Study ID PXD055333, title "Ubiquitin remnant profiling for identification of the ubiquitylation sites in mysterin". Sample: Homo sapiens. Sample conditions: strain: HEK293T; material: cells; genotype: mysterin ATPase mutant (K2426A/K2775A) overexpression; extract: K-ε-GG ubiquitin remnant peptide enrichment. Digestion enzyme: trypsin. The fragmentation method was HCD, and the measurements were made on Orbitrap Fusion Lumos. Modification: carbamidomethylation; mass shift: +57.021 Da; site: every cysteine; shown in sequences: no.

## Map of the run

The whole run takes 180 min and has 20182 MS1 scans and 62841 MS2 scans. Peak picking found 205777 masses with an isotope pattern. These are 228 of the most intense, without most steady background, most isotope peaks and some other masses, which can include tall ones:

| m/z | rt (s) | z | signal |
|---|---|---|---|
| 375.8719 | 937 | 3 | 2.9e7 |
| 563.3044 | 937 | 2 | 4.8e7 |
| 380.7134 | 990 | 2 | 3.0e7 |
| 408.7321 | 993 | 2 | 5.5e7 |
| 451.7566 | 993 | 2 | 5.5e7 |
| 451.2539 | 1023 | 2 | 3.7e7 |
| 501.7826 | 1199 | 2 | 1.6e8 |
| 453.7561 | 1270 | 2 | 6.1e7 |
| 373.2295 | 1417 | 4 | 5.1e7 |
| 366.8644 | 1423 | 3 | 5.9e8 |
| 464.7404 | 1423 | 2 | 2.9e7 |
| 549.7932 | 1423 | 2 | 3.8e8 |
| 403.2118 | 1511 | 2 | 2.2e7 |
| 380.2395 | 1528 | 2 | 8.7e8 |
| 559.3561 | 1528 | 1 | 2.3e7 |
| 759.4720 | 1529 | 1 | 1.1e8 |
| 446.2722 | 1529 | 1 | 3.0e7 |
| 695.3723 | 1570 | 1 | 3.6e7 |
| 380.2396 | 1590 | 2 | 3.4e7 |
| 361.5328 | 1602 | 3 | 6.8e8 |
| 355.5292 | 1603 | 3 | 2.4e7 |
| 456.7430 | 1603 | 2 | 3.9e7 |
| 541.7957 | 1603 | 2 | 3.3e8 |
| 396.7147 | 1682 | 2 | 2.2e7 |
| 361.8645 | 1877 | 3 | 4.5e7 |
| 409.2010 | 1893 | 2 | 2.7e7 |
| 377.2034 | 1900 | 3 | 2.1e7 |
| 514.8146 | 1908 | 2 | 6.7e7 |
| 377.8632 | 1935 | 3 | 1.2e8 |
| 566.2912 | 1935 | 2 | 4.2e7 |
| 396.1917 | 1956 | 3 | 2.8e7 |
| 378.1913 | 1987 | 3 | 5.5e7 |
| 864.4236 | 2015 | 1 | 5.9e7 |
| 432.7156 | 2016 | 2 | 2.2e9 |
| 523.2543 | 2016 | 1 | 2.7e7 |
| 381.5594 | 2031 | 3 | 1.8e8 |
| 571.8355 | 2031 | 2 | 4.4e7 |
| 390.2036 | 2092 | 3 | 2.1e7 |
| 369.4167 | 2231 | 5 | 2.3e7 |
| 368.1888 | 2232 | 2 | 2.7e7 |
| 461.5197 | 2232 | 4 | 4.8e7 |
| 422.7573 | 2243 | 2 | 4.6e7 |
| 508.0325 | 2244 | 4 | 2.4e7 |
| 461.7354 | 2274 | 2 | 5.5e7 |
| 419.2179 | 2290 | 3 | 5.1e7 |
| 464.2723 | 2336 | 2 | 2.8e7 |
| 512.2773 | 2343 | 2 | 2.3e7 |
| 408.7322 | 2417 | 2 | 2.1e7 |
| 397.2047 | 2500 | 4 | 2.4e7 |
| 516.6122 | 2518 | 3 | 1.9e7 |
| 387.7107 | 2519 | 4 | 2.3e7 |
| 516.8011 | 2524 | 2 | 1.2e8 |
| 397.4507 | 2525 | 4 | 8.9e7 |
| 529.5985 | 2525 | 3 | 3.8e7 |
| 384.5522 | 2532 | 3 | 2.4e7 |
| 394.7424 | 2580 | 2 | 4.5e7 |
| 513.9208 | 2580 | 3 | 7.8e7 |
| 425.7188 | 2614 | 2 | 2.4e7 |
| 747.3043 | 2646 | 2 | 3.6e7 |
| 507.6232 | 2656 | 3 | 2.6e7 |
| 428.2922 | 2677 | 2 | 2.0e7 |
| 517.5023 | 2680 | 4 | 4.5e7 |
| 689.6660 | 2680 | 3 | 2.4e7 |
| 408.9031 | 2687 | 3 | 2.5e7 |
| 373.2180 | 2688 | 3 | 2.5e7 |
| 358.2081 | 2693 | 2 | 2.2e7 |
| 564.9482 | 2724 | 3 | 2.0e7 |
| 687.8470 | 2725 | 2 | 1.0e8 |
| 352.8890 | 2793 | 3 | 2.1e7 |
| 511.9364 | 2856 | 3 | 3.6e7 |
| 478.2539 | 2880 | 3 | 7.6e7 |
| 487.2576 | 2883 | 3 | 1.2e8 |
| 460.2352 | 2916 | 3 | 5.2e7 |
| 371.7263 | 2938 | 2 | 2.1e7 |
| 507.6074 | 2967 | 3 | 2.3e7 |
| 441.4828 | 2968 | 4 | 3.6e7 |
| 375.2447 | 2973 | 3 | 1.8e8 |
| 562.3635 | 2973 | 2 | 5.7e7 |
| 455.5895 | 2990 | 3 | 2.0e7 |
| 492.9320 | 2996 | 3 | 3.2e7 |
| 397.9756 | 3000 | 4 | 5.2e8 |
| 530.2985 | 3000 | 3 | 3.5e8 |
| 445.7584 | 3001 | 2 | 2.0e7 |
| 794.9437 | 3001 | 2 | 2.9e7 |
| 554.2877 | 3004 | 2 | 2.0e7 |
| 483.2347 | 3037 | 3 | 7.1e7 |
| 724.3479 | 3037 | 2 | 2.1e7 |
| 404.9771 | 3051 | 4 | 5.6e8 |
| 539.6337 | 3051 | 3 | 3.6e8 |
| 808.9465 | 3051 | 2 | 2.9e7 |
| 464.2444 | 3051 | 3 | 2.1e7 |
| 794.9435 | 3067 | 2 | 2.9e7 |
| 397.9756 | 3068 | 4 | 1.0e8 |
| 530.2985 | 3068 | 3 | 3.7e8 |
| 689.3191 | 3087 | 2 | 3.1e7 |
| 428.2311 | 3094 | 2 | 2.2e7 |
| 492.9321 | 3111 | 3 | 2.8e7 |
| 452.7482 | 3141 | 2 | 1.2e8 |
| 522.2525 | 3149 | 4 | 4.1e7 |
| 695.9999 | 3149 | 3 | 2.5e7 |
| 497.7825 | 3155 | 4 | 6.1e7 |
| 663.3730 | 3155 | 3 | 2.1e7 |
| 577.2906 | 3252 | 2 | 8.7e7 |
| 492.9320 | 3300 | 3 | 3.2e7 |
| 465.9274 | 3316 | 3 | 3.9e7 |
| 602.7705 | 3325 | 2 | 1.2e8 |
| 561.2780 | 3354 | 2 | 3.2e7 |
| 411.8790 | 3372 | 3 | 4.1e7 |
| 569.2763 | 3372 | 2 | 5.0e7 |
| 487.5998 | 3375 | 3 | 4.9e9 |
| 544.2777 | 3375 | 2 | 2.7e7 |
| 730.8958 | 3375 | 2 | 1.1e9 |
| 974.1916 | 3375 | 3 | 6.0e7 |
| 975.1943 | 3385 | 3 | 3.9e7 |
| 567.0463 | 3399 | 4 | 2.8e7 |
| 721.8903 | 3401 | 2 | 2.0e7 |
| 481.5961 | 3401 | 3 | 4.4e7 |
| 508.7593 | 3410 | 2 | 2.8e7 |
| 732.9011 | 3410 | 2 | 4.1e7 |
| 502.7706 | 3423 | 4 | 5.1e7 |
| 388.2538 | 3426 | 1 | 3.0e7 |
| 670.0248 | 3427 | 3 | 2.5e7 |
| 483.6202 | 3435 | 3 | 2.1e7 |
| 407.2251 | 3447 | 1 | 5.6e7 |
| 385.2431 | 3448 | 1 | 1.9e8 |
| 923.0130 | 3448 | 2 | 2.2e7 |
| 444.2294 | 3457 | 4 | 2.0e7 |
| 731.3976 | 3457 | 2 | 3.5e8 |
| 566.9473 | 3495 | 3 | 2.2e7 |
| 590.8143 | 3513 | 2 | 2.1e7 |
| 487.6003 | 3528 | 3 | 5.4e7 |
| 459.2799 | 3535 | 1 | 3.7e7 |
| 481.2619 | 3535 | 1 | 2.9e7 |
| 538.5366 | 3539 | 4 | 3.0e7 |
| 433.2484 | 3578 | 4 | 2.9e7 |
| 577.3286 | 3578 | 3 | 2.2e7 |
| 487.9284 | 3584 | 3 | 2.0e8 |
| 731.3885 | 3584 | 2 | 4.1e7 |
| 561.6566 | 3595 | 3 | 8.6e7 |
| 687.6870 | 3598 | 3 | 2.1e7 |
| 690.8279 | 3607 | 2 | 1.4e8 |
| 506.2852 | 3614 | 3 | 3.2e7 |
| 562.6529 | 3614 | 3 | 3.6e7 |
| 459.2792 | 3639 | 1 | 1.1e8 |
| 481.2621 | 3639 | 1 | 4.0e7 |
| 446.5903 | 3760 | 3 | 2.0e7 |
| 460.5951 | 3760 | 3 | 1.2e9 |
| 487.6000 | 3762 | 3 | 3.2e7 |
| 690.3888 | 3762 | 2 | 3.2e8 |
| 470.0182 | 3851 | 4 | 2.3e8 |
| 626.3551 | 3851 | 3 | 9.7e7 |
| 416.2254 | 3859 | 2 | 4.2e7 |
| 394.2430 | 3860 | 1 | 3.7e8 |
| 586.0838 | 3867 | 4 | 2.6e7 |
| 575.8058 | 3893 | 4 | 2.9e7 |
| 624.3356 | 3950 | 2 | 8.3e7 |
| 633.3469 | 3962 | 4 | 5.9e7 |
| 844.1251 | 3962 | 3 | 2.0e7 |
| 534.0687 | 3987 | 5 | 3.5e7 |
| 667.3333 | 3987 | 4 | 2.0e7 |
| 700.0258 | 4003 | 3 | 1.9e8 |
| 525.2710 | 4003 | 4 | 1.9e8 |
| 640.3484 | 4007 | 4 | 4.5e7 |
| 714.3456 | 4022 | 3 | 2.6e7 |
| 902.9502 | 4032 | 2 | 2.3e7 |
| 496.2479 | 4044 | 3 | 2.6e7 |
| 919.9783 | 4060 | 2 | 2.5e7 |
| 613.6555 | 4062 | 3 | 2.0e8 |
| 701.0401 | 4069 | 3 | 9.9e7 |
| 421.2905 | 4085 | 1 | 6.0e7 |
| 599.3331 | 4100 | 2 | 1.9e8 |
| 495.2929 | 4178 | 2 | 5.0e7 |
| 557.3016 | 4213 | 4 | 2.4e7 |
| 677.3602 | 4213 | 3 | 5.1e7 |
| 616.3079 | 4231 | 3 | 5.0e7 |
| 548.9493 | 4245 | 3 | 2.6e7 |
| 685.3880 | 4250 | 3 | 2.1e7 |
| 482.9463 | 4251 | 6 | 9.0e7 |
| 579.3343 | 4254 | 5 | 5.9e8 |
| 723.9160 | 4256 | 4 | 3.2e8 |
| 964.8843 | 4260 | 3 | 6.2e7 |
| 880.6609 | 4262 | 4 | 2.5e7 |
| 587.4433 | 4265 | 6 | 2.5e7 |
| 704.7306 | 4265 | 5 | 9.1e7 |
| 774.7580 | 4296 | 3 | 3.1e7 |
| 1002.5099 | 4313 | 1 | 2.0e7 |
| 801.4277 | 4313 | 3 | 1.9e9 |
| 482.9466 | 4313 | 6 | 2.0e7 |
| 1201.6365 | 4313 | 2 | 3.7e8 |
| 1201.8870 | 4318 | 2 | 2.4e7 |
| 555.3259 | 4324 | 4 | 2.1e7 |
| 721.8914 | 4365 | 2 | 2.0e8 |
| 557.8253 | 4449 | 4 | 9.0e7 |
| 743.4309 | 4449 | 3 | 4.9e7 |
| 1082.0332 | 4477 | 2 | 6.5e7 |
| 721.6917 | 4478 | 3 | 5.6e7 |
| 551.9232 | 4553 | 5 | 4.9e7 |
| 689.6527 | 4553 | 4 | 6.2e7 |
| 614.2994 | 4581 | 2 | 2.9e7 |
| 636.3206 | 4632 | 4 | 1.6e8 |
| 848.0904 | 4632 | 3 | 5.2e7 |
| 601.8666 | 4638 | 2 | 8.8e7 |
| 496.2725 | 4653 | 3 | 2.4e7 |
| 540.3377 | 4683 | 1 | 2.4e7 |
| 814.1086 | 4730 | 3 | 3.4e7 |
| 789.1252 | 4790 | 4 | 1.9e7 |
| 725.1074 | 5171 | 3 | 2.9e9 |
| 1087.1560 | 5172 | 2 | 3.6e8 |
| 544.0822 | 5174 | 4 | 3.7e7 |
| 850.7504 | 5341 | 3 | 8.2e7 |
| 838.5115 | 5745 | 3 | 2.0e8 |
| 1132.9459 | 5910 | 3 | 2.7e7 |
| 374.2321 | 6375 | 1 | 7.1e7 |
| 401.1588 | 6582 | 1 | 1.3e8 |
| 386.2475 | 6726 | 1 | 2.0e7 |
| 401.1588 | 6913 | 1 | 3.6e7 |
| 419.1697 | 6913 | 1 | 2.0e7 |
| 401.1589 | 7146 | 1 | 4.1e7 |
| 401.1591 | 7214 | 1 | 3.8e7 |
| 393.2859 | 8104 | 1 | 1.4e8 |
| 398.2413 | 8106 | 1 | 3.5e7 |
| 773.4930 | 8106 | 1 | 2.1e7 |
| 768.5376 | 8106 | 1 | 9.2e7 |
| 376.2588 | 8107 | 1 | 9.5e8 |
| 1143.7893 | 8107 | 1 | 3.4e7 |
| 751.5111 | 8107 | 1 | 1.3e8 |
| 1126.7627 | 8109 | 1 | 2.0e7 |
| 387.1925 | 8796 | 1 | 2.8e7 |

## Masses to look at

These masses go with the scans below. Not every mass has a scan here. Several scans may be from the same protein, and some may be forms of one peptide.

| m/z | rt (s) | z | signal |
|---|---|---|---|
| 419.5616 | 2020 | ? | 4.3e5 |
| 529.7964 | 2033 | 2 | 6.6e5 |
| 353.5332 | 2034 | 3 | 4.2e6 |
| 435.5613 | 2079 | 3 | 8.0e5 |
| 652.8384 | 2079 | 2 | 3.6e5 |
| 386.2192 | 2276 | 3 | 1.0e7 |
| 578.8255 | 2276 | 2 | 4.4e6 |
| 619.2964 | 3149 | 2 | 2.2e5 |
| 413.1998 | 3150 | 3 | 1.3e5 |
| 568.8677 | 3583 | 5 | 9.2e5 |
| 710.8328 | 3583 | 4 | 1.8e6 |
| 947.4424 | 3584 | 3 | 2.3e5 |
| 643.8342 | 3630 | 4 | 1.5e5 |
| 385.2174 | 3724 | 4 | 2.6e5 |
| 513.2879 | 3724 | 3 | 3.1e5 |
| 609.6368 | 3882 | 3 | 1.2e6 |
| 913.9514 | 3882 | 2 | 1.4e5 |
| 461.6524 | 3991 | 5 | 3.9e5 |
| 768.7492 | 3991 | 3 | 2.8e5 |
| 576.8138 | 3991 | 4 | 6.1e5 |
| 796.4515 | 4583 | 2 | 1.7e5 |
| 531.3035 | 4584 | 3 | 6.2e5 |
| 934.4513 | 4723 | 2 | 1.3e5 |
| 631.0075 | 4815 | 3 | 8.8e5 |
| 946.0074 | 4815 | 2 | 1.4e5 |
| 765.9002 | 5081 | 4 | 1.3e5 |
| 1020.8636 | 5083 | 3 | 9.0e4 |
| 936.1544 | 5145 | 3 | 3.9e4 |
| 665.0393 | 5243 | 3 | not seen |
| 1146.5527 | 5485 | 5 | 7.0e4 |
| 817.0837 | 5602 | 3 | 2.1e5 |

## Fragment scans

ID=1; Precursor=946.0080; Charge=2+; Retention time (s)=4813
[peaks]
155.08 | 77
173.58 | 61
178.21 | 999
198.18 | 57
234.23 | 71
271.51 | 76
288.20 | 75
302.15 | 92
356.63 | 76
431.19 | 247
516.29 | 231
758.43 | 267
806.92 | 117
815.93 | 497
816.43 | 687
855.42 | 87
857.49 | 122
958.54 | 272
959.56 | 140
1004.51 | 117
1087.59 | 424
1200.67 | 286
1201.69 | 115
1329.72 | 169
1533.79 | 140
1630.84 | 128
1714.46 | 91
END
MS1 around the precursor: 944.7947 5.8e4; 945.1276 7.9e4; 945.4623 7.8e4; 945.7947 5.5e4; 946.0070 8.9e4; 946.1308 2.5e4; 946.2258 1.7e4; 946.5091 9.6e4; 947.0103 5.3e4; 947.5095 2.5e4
Peak identities:
155.08	int(PG)
302.15	int(FPG)
431.19	int(PGFE)
516.29	y(4)
758.43	y(5)
806.92	y(13)-H2O(2+)
815.93	y(13)(2+)
816.43	y(13)(2+)+i
857.49	y(6)
958.54	y(7)
1087.59	y(8)
1200.67	y(9)
1329.72	y(10)
1533.79	y(12)
1630.84	y(13)
Peptide matches:
* LFPGFEIETVK[GG]NNLR [99%]

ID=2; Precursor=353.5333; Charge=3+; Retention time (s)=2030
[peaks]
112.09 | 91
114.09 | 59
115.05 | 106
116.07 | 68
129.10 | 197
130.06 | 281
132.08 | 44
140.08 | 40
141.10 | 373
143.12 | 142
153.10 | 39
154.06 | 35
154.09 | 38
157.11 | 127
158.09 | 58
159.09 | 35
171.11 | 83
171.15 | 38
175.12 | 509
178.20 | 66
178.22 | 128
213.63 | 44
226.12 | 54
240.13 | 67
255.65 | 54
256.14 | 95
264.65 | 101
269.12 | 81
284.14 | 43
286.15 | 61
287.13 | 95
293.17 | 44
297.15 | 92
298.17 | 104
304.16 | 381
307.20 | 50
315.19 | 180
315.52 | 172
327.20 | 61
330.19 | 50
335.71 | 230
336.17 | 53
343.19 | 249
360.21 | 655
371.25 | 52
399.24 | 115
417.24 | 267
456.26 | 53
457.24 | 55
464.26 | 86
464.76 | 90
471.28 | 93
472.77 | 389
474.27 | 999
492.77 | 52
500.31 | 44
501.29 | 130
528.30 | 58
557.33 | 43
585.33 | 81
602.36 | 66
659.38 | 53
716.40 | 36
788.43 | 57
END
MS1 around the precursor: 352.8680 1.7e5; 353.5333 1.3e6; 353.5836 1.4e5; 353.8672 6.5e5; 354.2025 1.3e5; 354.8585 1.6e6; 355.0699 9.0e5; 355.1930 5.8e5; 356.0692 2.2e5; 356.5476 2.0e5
Peak identities:
112.09	immonium R-NH3
157.11	y(1)-H2O
158.09	y(1)-NH3
159.09	immonium W
175.12	y(1)
286.15	y(2)-H2O
287.13	y(2)-NH3
293.17	b(3)(2+)
304.16	y(2)
315.19	a(2)
343.19	b(2)
417.24	y(3)
456.26	y(4)-H2O
457.24	y(4)-NH3
474.27	y(4)
557.33	a(3)
585.33	b(3)
716.40	y(5)
Peptide matches:
* RWK[GG]GLER [99%]

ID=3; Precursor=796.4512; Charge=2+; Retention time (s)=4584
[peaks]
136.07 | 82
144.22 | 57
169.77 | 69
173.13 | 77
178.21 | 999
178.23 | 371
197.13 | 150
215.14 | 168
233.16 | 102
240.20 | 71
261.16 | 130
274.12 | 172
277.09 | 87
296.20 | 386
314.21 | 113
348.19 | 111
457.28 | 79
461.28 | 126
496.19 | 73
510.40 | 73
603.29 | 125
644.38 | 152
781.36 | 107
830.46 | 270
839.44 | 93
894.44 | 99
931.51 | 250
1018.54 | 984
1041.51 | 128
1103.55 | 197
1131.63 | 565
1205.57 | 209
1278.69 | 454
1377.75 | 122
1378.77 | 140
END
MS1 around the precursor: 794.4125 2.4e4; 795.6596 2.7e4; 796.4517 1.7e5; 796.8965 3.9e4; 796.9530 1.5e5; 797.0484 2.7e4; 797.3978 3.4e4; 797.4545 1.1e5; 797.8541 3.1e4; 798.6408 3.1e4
Peak identities:
197.13	b(2)-H2O
215.14	b(2)
233.16	int(FL-CO)
261.16	int(FL)
296.20	b(3)-H2O
314.21	b(3)
348.19	int(TVF)
461.28	b(4)
644.38	y(4)
830.46	y(5)
931.51	y(6)
1018.54	y(7)
1131.63	y(8)
1278.69	y(9)
1377.75	y(10)
Peptide matches:
* ITVFLSTWNK[GG]LR [99%]

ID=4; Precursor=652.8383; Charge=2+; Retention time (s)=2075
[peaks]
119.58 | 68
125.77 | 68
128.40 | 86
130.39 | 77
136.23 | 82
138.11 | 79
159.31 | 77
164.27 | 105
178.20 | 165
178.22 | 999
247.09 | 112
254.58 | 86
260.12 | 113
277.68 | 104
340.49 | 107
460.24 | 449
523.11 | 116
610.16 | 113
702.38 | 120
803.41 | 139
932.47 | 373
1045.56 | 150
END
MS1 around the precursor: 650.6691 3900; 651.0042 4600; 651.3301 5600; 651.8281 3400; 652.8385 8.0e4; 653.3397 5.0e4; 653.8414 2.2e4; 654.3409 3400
Peak identities:
260.12	b(3)
460.24	y(4)
702.38	y(5)
803.41	y(6)
932.47	y(7)
1045.56	y(8)
Peptide matches:
* SATLETK[GG]PESK [99%]

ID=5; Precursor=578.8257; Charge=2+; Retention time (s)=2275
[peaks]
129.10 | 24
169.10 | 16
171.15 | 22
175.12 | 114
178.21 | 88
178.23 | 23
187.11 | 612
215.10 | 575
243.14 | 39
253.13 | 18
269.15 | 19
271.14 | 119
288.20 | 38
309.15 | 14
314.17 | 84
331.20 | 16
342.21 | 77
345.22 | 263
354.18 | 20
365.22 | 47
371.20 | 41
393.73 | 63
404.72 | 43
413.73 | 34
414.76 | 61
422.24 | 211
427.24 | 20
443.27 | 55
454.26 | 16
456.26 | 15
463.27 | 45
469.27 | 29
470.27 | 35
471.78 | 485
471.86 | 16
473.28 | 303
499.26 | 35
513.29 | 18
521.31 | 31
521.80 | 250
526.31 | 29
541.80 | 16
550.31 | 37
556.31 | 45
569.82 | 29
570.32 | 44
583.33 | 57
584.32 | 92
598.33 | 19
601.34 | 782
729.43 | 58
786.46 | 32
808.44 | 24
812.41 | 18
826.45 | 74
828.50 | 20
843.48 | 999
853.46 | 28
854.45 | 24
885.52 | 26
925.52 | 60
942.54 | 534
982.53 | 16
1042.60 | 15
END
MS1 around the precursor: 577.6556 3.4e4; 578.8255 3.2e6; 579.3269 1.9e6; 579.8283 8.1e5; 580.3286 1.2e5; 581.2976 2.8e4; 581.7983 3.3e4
Peak identities:
175.12	y(1)
187.11	a(2)
215.10	b(2)
288.20	y(2)
314.17	b(3)
342.21	int(VK[GG])
345.22	y(3)
371.20	int(K[GG]Q)
413.73	y(6)-NH3(2+)
422.24	y(6)(2+)
456.26	y(4)-NH3
463.27	y(7)-NH3(2+)
470.27	int(VK[GG]Q)
471.78	y(7)(2+)
473.28	y(4)
499.26	int(K[GG]QQ)
521.31	y(8)(2+)
556.31	b(4)
569.82	p-H2O(2+)
570.32	p-NH3(2+)
584.32	y(5)-NH3
598.33	int(VK[GG]QQ)
601.34	y(5)
826.45	y(6)-NH3
843.48	y(6)
925.52	y(7)-NH3
942.54	y(7)
982.53	b(8)
Peptide matches:
* DVVK[GG]QQGLR [99%]

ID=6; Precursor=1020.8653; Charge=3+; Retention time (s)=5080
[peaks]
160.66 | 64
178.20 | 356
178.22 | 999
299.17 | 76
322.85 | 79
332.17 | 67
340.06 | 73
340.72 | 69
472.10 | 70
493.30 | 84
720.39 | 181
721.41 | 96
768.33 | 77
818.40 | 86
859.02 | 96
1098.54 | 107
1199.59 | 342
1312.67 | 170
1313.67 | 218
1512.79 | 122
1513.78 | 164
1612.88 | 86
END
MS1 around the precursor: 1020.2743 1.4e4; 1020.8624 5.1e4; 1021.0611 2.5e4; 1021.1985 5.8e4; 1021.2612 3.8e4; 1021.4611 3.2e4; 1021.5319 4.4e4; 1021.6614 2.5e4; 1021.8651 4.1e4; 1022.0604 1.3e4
Peak identities:
720.39	y(6)
818.40	b(14)(2+)
1098.54	y(9)
1199.59	y(10)
1312.67	y(11)
1313.67	y(11)+i
1512.79	y(13)
1513.78	y(13)+i
Peptide matches:
* SATLETKPESK[GG]YVSLITSYQPFSLEK [40%]
* SATLETK[GG]PESKYVSLITSYQPFSLEK [20%]
* something unlisted [40%]

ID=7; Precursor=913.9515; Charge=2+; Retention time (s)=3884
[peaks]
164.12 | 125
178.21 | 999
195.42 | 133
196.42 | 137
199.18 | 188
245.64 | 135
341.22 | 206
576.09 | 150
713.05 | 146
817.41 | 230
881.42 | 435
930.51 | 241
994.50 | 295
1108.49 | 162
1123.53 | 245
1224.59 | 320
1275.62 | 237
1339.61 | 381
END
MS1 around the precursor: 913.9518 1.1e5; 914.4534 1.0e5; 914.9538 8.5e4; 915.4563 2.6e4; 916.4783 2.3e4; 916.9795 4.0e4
Peak identities:
199.18	a(2)
341.22	b(3)
881.42	y(6)
930.51	y(7)-CH4SO
994.50	y(7)
1123.53	y(8)
1224.59	y(9)
1275.62	y(10)-CH4SO
1339.61	y(10)
Peptide matches:
* LLNFDTELSTK[GG]EM[Oxidation]R [90%]

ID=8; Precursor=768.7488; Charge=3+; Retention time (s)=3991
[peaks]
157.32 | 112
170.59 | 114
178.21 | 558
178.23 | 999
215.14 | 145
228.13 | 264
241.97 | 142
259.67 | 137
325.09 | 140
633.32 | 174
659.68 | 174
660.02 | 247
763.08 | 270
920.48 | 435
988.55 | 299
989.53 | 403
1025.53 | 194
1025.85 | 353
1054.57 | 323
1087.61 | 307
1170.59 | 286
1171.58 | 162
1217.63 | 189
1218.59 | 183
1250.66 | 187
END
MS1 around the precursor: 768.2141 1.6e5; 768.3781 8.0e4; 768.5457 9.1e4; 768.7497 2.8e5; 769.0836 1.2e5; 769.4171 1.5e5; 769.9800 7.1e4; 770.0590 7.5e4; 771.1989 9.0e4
Peak identities:
215.14	b(2)
633.32	y(5)
659.68	y(15)(3+)
763.08	p-NH3(3+)
920.48	y(14)(2+)
988.55	y(7)
1054.57	b(9)
1087.61	y(8)
1217.63	b(10)
1250.66	y(9)
Peptide matches:
* LTLHGLQQYYVK[GG]LKDNEK [85%]
* something unlisted [15%]

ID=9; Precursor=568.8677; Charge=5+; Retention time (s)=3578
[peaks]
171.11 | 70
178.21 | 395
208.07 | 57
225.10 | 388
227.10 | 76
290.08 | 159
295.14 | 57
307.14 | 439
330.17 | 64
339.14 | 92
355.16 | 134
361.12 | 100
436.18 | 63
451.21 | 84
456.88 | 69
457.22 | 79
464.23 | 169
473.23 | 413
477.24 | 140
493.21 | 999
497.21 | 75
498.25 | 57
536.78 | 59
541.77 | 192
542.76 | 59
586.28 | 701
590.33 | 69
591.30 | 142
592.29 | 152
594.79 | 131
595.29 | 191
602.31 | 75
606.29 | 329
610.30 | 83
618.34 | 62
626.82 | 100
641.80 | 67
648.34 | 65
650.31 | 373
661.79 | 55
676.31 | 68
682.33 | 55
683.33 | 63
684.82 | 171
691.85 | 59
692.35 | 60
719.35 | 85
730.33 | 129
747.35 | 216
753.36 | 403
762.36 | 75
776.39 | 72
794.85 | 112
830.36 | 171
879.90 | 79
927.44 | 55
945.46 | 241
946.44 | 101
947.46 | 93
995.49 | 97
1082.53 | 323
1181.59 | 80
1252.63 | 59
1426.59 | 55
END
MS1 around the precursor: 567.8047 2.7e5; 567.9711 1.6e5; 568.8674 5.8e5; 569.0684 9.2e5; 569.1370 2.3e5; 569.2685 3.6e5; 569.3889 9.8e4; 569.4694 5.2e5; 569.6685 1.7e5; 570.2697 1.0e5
Peak identities:
171.11	int(AV)
225.10	b(2)
227.10	int(PE)
290.08	int(CE)
295.14	y(5)-NH3(2+)
307.14	y(2)
339.14	b(3)
355.16	int(PEQ)
361.12	int(CEA)
436.18	y(3)
464.23	b(9)-H2O(2+)
473.23	b(9)(2+)
477.24	int(SK[GG]F)
493.21	y(4)
497.21	b(5)
498.25	y(7)(2+)
541.77	y(8)(2+)
586.28	b(11)(2+)
590.33	int(SK[GG]FI)
591.30	y(9)(2+)
606.29	y(5)
610.30	b(6)
626.82	y(10)(2+)
641.80	b(12)-NH3(2+)
650.31	b(12)(2+)
682.33	y(11)-H2O(2+)
747.35	b(7)
753.36	y(6)
762.36	y(12)-H2O(2+)
794.85	b(14)(2+)
830.36	b(15)(2+)
879.90	b(16)(2+)
927.44	b(9)-H2O
945.46	b(9)
995.49	y(7)
1082.53	y(8)
1181.59	y(9)
1252.63	y(10)
Peptide matches:
* SHNASLHPTPEQCEAVSK[GG]FIGECK [99%]

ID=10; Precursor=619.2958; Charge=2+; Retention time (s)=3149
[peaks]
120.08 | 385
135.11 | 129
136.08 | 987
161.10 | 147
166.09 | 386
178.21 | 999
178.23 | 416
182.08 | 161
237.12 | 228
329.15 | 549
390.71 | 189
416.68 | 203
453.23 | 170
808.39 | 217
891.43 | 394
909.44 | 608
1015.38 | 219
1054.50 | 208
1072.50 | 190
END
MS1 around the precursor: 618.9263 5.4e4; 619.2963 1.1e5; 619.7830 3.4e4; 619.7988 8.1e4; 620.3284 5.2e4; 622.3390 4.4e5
Peak identities:
120.08	immonium F
136.08	immonium Y
166.09	y(1)
329.15	y(2)
808.39	b(6)
891.43	b(7)-H2O
909.44	b(7)
1054.50	b(8)-H2O
1072.50	b(8)
Peptide matches:
* AK[GG]HDELTYF [90%]

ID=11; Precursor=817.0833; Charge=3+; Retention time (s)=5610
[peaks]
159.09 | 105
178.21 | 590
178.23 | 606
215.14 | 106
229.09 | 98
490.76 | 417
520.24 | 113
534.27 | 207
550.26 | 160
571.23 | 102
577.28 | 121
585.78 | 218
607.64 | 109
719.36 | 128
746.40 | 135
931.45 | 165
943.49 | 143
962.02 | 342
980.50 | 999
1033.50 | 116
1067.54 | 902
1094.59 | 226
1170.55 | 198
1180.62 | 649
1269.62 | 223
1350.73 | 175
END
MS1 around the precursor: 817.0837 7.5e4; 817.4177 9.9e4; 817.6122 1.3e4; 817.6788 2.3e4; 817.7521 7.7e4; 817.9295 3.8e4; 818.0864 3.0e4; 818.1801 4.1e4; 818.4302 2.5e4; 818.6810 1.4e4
Peak identities:
159.09	immonium W
229.09	b(2)
490.76	y(8)(2+)
534.27	y(9)(2+)
550.26	b(8)(2+)
577.28	b(9)-NH3(2+)
585.78	b(9)(2+)
980.50	y(8)
1067.54	y(9)
1170.55	b(9)
1180.62	y(10)
1269.62	b(10)
1350.73	y(12)
Peptide matches:
* NNWEK[GG]EIAAVISPELEHLDK [90%]

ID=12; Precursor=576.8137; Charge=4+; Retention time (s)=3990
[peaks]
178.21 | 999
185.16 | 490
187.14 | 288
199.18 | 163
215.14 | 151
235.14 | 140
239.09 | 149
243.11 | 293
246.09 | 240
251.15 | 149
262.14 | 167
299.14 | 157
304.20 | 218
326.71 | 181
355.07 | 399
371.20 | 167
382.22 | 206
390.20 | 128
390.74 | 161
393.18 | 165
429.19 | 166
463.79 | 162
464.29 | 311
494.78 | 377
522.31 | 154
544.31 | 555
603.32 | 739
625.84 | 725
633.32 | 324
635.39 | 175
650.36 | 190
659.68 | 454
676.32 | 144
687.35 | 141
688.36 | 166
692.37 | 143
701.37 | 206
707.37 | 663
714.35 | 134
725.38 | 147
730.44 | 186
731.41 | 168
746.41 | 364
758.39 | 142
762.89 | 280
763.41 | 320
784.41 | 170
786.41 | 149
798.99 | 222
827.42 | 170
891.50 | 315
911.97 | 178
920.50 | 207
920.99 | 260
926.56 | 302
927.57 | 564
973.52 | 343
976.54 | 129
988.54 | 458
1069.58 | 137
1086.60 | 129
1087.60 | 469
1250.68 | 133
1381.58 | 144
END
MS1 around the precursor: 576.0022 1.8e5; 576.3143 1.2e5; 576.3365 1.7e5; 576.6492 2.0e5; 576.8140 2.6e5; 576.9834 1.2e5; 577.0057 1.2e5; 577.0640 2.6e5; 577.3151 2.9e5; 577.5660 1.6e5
Same neutral mass as scan 8, in a different charge state and at about the same time. The peaks in common include that scan's b(2), y(5), y(7), y(8), y(9) and y(15)(3+).
Peak identities:
187.14	a(2)
215.14	b(2)
382.22	b(7)(2+)
390.20	y(3)
494.78	y(7)(2+)
522.31	b(5)
544.31	y(8)(2+)
625.84	y(9)(2+)
633.32	y(5)
635.39	b(6)
659.68	y(15)(3+)
707.37	y(10)(2+)
746.41	y(6)
762.89	y(11)-NH3(2+)
891.50	b(8)
911.97	y(14)-NH3(2+)
988.54	y(7)
1069.58	y(8)-H2O
1087.60	y(8)
1250.68	y(9)
Peptide matches:
* LTLHGLQQYYVK[GG]LKDNEK [99%]

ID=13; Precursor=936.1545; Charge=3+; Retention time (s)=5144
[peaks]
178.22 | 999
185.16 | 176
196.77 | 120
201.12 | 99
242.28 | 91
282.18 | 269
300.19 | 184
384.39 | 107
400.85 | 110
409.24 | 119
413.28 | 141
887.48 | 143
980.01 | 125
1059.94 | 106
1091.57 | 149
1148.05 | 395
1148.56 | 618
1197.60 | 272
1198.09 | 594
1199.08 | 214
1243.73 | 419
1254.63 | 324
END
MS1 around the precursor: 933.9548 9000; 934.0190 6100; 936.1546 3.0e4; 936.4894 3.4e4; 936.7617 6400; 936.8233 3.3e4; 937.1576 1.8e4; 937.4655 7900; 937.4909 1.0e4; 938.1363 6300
Peak identities:
201.12	b(2)
282.18	b(3)-H2O
300.19	b(3)
409.24	y(3)
413.28	b(4)
887.48	y(14)(2+)
1148.05	y(18)(2+)
1148.56	y(18)(2+)+i
1197.60	y(19)(2+)
1198.09	y(19)(2+)+i
1243.73	y(10)
Peptide matches:
* LSVLVDDYQMDFHPSPVVLK[GG]VYK [90%]

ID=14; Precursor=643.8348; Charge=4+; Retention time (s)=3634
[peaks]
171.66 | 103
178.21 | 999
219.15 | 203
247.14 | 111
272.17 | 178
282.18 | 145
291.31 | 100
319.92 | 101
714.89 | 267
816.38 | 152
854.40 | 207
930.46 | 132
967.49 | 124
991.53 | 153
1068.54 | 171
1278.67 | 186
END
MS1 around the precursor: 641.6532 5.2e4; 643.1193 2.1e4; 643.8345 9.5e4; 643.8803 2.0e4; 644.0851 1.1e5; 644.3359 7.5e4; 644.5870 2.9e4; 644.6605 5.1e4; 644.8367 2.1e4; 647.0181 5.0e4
Peak identities:
219.15	a(2)
247.14	b(2)
854.40	y(7)
967.49	y(8)
1068.54	y(9)
1278.67	y(11)
Peptide matches:
* VFQSLPHENK[GG]PLTLSNYQTNK [90%]

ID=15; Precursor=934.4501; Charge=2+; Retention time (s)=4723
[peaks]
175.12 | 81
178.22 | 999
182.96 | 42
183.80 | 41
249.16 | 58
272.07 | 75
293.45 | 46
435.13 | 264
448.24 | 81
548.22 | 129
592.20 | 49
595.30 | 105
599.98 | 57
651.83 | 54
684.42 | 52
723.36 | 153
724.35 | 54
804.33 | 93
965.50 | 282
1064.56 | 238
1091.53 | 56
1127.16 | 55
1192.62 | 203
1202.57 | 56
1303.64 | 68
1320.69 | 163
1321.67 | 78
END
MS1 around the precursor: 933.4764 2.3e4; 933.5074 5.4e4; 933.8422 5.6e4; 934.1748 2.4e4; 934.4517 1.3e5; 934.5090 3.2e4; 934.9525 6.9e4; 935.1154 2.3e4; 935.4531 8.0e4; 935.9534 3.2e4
Peak identities:
175.12	y(1)
272.07	b(2)
435.13	b(3)
448.24	y(3)
548.22	b(4)
595.30	y(4)
723.36	y(5)
804.33	b(6)
965.50	y(6)
1064.56	y(7)
1192.62	y(8)
1303.64	y(9)-NH3
1320.69	y(9)
Peptide matches:
* [Gln->pyro-Glu]-QCYLQQVK[GG]QFCIR [99%]

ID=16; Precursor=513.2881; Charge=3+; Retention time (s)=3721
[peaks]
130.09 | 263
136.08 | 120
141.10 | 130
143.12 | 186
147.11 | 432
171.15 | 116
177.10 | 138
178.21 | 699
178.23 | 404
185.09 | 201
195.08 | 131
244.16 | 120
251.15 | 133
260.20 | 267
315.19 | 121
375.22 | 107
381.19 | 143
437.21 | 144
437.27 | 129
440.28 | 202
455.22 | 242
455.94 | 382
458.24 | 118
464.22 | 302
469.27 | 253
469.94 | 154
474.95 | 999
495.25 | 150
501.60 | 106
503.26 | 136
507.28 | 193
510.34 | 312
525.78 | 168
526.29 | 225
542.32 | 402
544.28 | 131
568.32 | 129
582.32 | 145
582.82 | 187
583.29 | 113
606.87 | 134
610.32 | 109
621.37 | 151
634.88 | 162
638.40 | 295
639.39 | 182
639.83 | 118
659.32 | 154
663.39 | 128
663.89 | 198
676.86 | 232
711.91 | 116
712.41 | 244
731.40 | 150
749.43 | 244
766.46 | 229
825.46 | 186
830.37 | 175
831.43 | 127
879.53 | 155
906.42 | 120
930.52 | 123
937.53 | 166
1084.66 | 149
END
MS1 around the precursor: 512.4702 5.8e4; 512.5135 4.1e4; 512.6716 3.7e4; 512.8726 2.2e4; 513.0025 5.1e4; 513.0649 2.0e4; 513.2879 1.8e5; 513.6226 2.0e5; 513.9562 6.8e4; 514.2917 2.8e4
Peak identities:
130.09	y(1)-NH3
147.11	y(1)
185.09	a(2)
195.08	b(2)-H2O
260.20	y(2)
375.22	y(6)-NH3(2+)
437.21	b(3)-H2O
440.28	y(7)(2+)
455.22	b(3)
474.95	y(11)(3+)
507.28	p-H2O(3+)
510.34	y(4)
542.32	y(9)(2+)
583.29	b(9)(2+)
621.37	y(5)-NH3
638.40	y(5)
639.83	b(10)(2+)
659.32	b(5)
663.39	y(10)(2+)
663.89	y(10)(2+)+i
711.91	y(11)(2+)
749.43	y(6)-NH3
766.46	y(6)
879.53	y(7)
Peptide matches:
* DPK[GG]GFLQQHILK [99%]

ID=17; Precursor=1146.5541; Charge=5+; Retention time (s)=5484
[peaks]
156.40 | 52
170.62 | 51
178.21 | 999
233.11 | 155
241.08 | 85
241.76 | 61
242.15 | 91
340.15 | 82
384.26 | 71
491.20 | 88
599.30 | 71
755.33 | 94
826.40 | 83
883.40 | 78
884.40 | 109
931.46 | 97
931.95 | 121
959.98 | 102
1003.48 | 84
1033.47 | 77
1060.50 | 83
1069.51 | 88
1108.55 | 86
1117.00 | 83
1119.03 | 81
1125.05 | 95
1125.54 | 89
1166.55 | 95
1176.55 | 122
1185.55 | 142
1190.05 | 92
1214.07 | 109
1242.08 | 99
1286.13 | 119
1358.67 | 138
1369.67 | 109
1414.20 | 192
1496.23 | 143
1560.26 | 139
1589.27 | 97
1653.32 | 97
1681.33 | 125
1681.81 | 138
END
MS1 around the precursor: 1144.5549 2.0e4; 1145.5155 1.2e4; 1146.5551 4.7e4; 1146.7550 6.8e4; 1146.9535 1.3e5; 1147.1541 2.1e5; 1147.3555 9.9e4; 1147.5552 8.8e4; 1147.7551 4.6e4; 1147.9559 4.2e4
Peak identities: none
Peptide matches: unidentified

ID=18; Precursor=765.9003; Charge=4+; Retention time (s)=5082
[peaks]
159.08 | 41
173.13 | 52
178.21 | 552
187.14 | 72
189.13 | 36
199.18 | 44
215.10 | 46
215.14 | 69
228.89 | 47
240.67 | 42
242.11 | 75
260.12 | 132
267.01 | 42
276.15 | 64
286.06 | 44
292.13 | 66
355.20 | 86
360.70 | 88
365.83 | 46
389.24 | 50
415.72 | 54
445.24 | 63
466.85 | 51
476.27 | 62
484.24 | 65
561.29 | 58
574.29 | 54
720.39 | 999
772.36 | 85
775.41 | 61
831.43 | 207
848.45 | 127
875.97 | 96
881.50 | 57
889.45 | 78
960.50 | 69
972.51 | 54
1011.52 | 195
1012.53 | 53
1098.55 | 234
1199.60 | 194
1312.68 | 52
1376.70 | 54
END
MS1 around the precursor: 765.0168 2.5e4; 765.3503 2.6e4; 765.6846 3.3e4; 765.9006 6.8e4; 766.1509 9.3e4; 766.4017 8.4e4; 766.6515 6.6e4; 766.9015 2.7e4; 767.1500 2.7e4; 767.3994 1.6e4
Peak identities:
159.08	b(2)
187.14	int(TL-CO)
215.14	int(TL)
242.11	b(3)-H2O
260.12	b(3)
276.15	y(2)
292.13	int(YQ)
355.20	b(4)-H2O
360.70	y(6)(2+)
389.24	y(3)
415.72	y(7)-H2O(2+)
445.24	int(PFSL)
476.27	y(4)
484.24	b(5)-H2O
574.29	int(PFSLE)
720.39	y(6)
831.43	y(7)-NH3
848.45	y(7)
1011.52	y(8)
1098.55	y(9)
1199.60	y(10)
1312.68	y(11)
Peptide matches:
* SATLETKPESK[GG]YVSLITSYQPFSLEK [45%]
* SATLETK[GG]PESKYVSLITSYQPFSLEK [45%]

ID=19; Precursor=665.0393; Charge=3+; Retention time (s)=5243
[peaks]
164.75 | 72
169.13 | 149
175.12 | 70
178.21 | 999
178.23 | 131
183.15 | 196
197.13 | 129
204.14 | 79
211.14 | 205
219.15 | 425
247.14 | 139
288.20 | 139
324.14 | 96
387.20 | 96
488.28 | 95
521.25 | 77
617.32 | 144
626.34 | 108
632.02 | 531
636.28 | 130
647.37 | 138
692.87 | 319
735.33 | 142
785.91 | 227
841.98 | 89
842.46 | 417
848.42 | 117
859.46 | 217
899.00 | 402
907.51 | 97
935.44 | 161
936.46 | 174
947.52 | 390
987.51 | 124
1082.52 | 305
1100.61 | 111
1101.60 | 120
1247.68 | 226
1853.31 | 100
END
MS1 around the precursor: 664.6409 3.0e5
Peak identities:
169.13	a(2)
175.12	y(1)
183.15	int(PI-CO)
197.13	b(2)
211.14	int(PI)
288.20	y(2)
324.14	int(WH)
488.28	y(4)
617.32	y(5)
632.02	y(14)(3+)
647.37	int(PILWH)
692.87	y(10)(2+)
785.91	y(11)(2+)
842.46	y(12)(2+)
859.46	y(6)
899.00	y(13)(2+)
947.52	y(14)(2+)
987.51	y(7)
1100.61	y(8)
1247.68	y(9)
Peptide matches:
* VPILWHFLQK[GG]EAELR [99%]

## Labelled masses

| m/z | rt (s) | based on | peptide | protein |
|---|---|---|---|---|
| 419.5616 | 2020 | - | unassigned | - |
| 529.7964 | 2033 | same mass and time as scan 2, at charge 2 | RWK[GG]GLER | RNF213 |
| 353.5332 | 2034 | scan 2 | RWK[GG]GLER | RNF213 |
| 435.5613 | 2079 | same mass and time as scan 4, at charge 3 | SATLETK[GG]PESK | IFNGR1 |
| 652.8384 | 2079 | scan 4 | SATLETK[GG]PESK | IFNGR1 |
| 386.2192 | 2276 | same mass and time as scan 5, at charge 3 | DVVK[GG]QQGLR | RNF213 |
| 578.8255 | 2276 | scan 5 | DVVK[GG]QQGLR | RNF213 |
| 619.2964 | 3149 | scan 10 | AK[GG]HDELTYF | CSTB |
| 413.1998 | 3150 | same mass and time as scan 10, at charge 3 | AK[GG]HDELTYF | CSTB |
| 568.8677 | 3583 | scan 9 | SHNASLHPTPEQCEAVSK[GG]FIGECK | RNF213 |
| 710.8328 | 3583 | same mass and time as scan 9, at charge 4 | SHNASLHPTPEQCEAVSK[GG]FIGECK | RNF213 |
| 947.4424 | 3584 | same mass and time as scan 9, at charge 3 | SHNASLHPTPEQCEAVSK[GG]FIGECK | RNF213 |
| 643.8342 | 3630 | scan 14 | VFQSLPHENK[GG]PLTLSNYQTNK | CSTB |
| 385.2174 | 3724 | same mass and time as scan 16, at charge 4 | DPK[GG]GFLQQHILK | RNF213 |
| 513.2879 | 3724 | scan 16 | DPK[GG]GFLQQHILK | RNF213 |
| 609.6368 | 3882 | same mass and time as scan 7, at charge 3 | LLNFDTELSTK[GG]EM[Oxidation]R | RNF213 |
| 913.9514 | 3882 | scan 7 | LLNFDTELSTK[GG]EM[Oxidation]R | RNF213 |
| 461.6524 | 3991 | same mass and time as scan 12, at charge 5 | LTLHGLQQYYVK[GG]LKDNEK | DDX39B |
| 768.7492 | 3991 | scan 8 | LTLHGLQQYYVK[GG]LKDNEK | DDX39B |
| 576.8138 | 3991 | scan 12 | LTLHGLQQYYVK[GG]LKDNEK | DDX39B |
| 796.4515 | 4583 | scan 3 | ITVFLSTWNK[GG]LR | RNF213 |
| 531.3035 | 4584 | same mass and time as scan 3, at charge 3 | ITVFLSTWNK[GG]LR | RNF213 |
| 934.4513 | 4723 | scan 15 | [Gln->pyro-Glu]-QCYLQQVK[GG]QFCIR | RNF213 |
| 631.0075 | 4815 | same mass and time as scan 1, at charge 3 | LFPGFEIETVK[GG]NNLR | ASNS |
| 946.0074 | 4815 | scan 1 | LFPGFEIETVK[GG]NNLR | ASNS |
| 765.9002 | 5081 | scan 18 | SATLETKPESK[GG]YVSLITSYQPFSLEK (site uncertain) | IFNGR1 |
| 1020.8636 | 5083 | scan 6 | SATLETKPESK[GG]YVSLITSYQPFSLEK (only a guess) | IFNGR1, if the peptide is right |
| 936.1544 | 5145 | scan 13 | LSVLVDDYQMDFHPSPVVLK[GG]VYK | MFN2 |
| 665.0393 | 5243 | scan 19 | VPILWHFLQK[GG]EAELR | RNF213 |
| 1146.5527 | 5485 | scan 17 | unassigned | - |
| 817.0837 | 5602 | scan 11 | NNWEK[GG]EIAAVISPELEHLDK | RNF213 |

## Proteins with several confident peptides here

- Scans 2, 3, 5, 7, 9, 11, 15, 16 and 19: 9 peptides of E3 ubiquitin-protein ligase RNF213 (RNF213, Q63HN8). These scans cover residues 4257-4269, 4309-4317, 4385-4408, 4493-4499, 4611-4622, 4661-4694, 4765-4779 and 4829-4840 of its 5207 residues.
- Scans 4 and 18: 2 peptides of Interferon gamma receptor 1 (IFNGR1, P15260). These scans cover residues 293-318 of its 489 residues. Scan 6 may belong here too.
- Scans 10 and 14: 2 peptides of Cystatin-B (CSTB, P04080). These scans cover residues 69-98 of its 98 residues.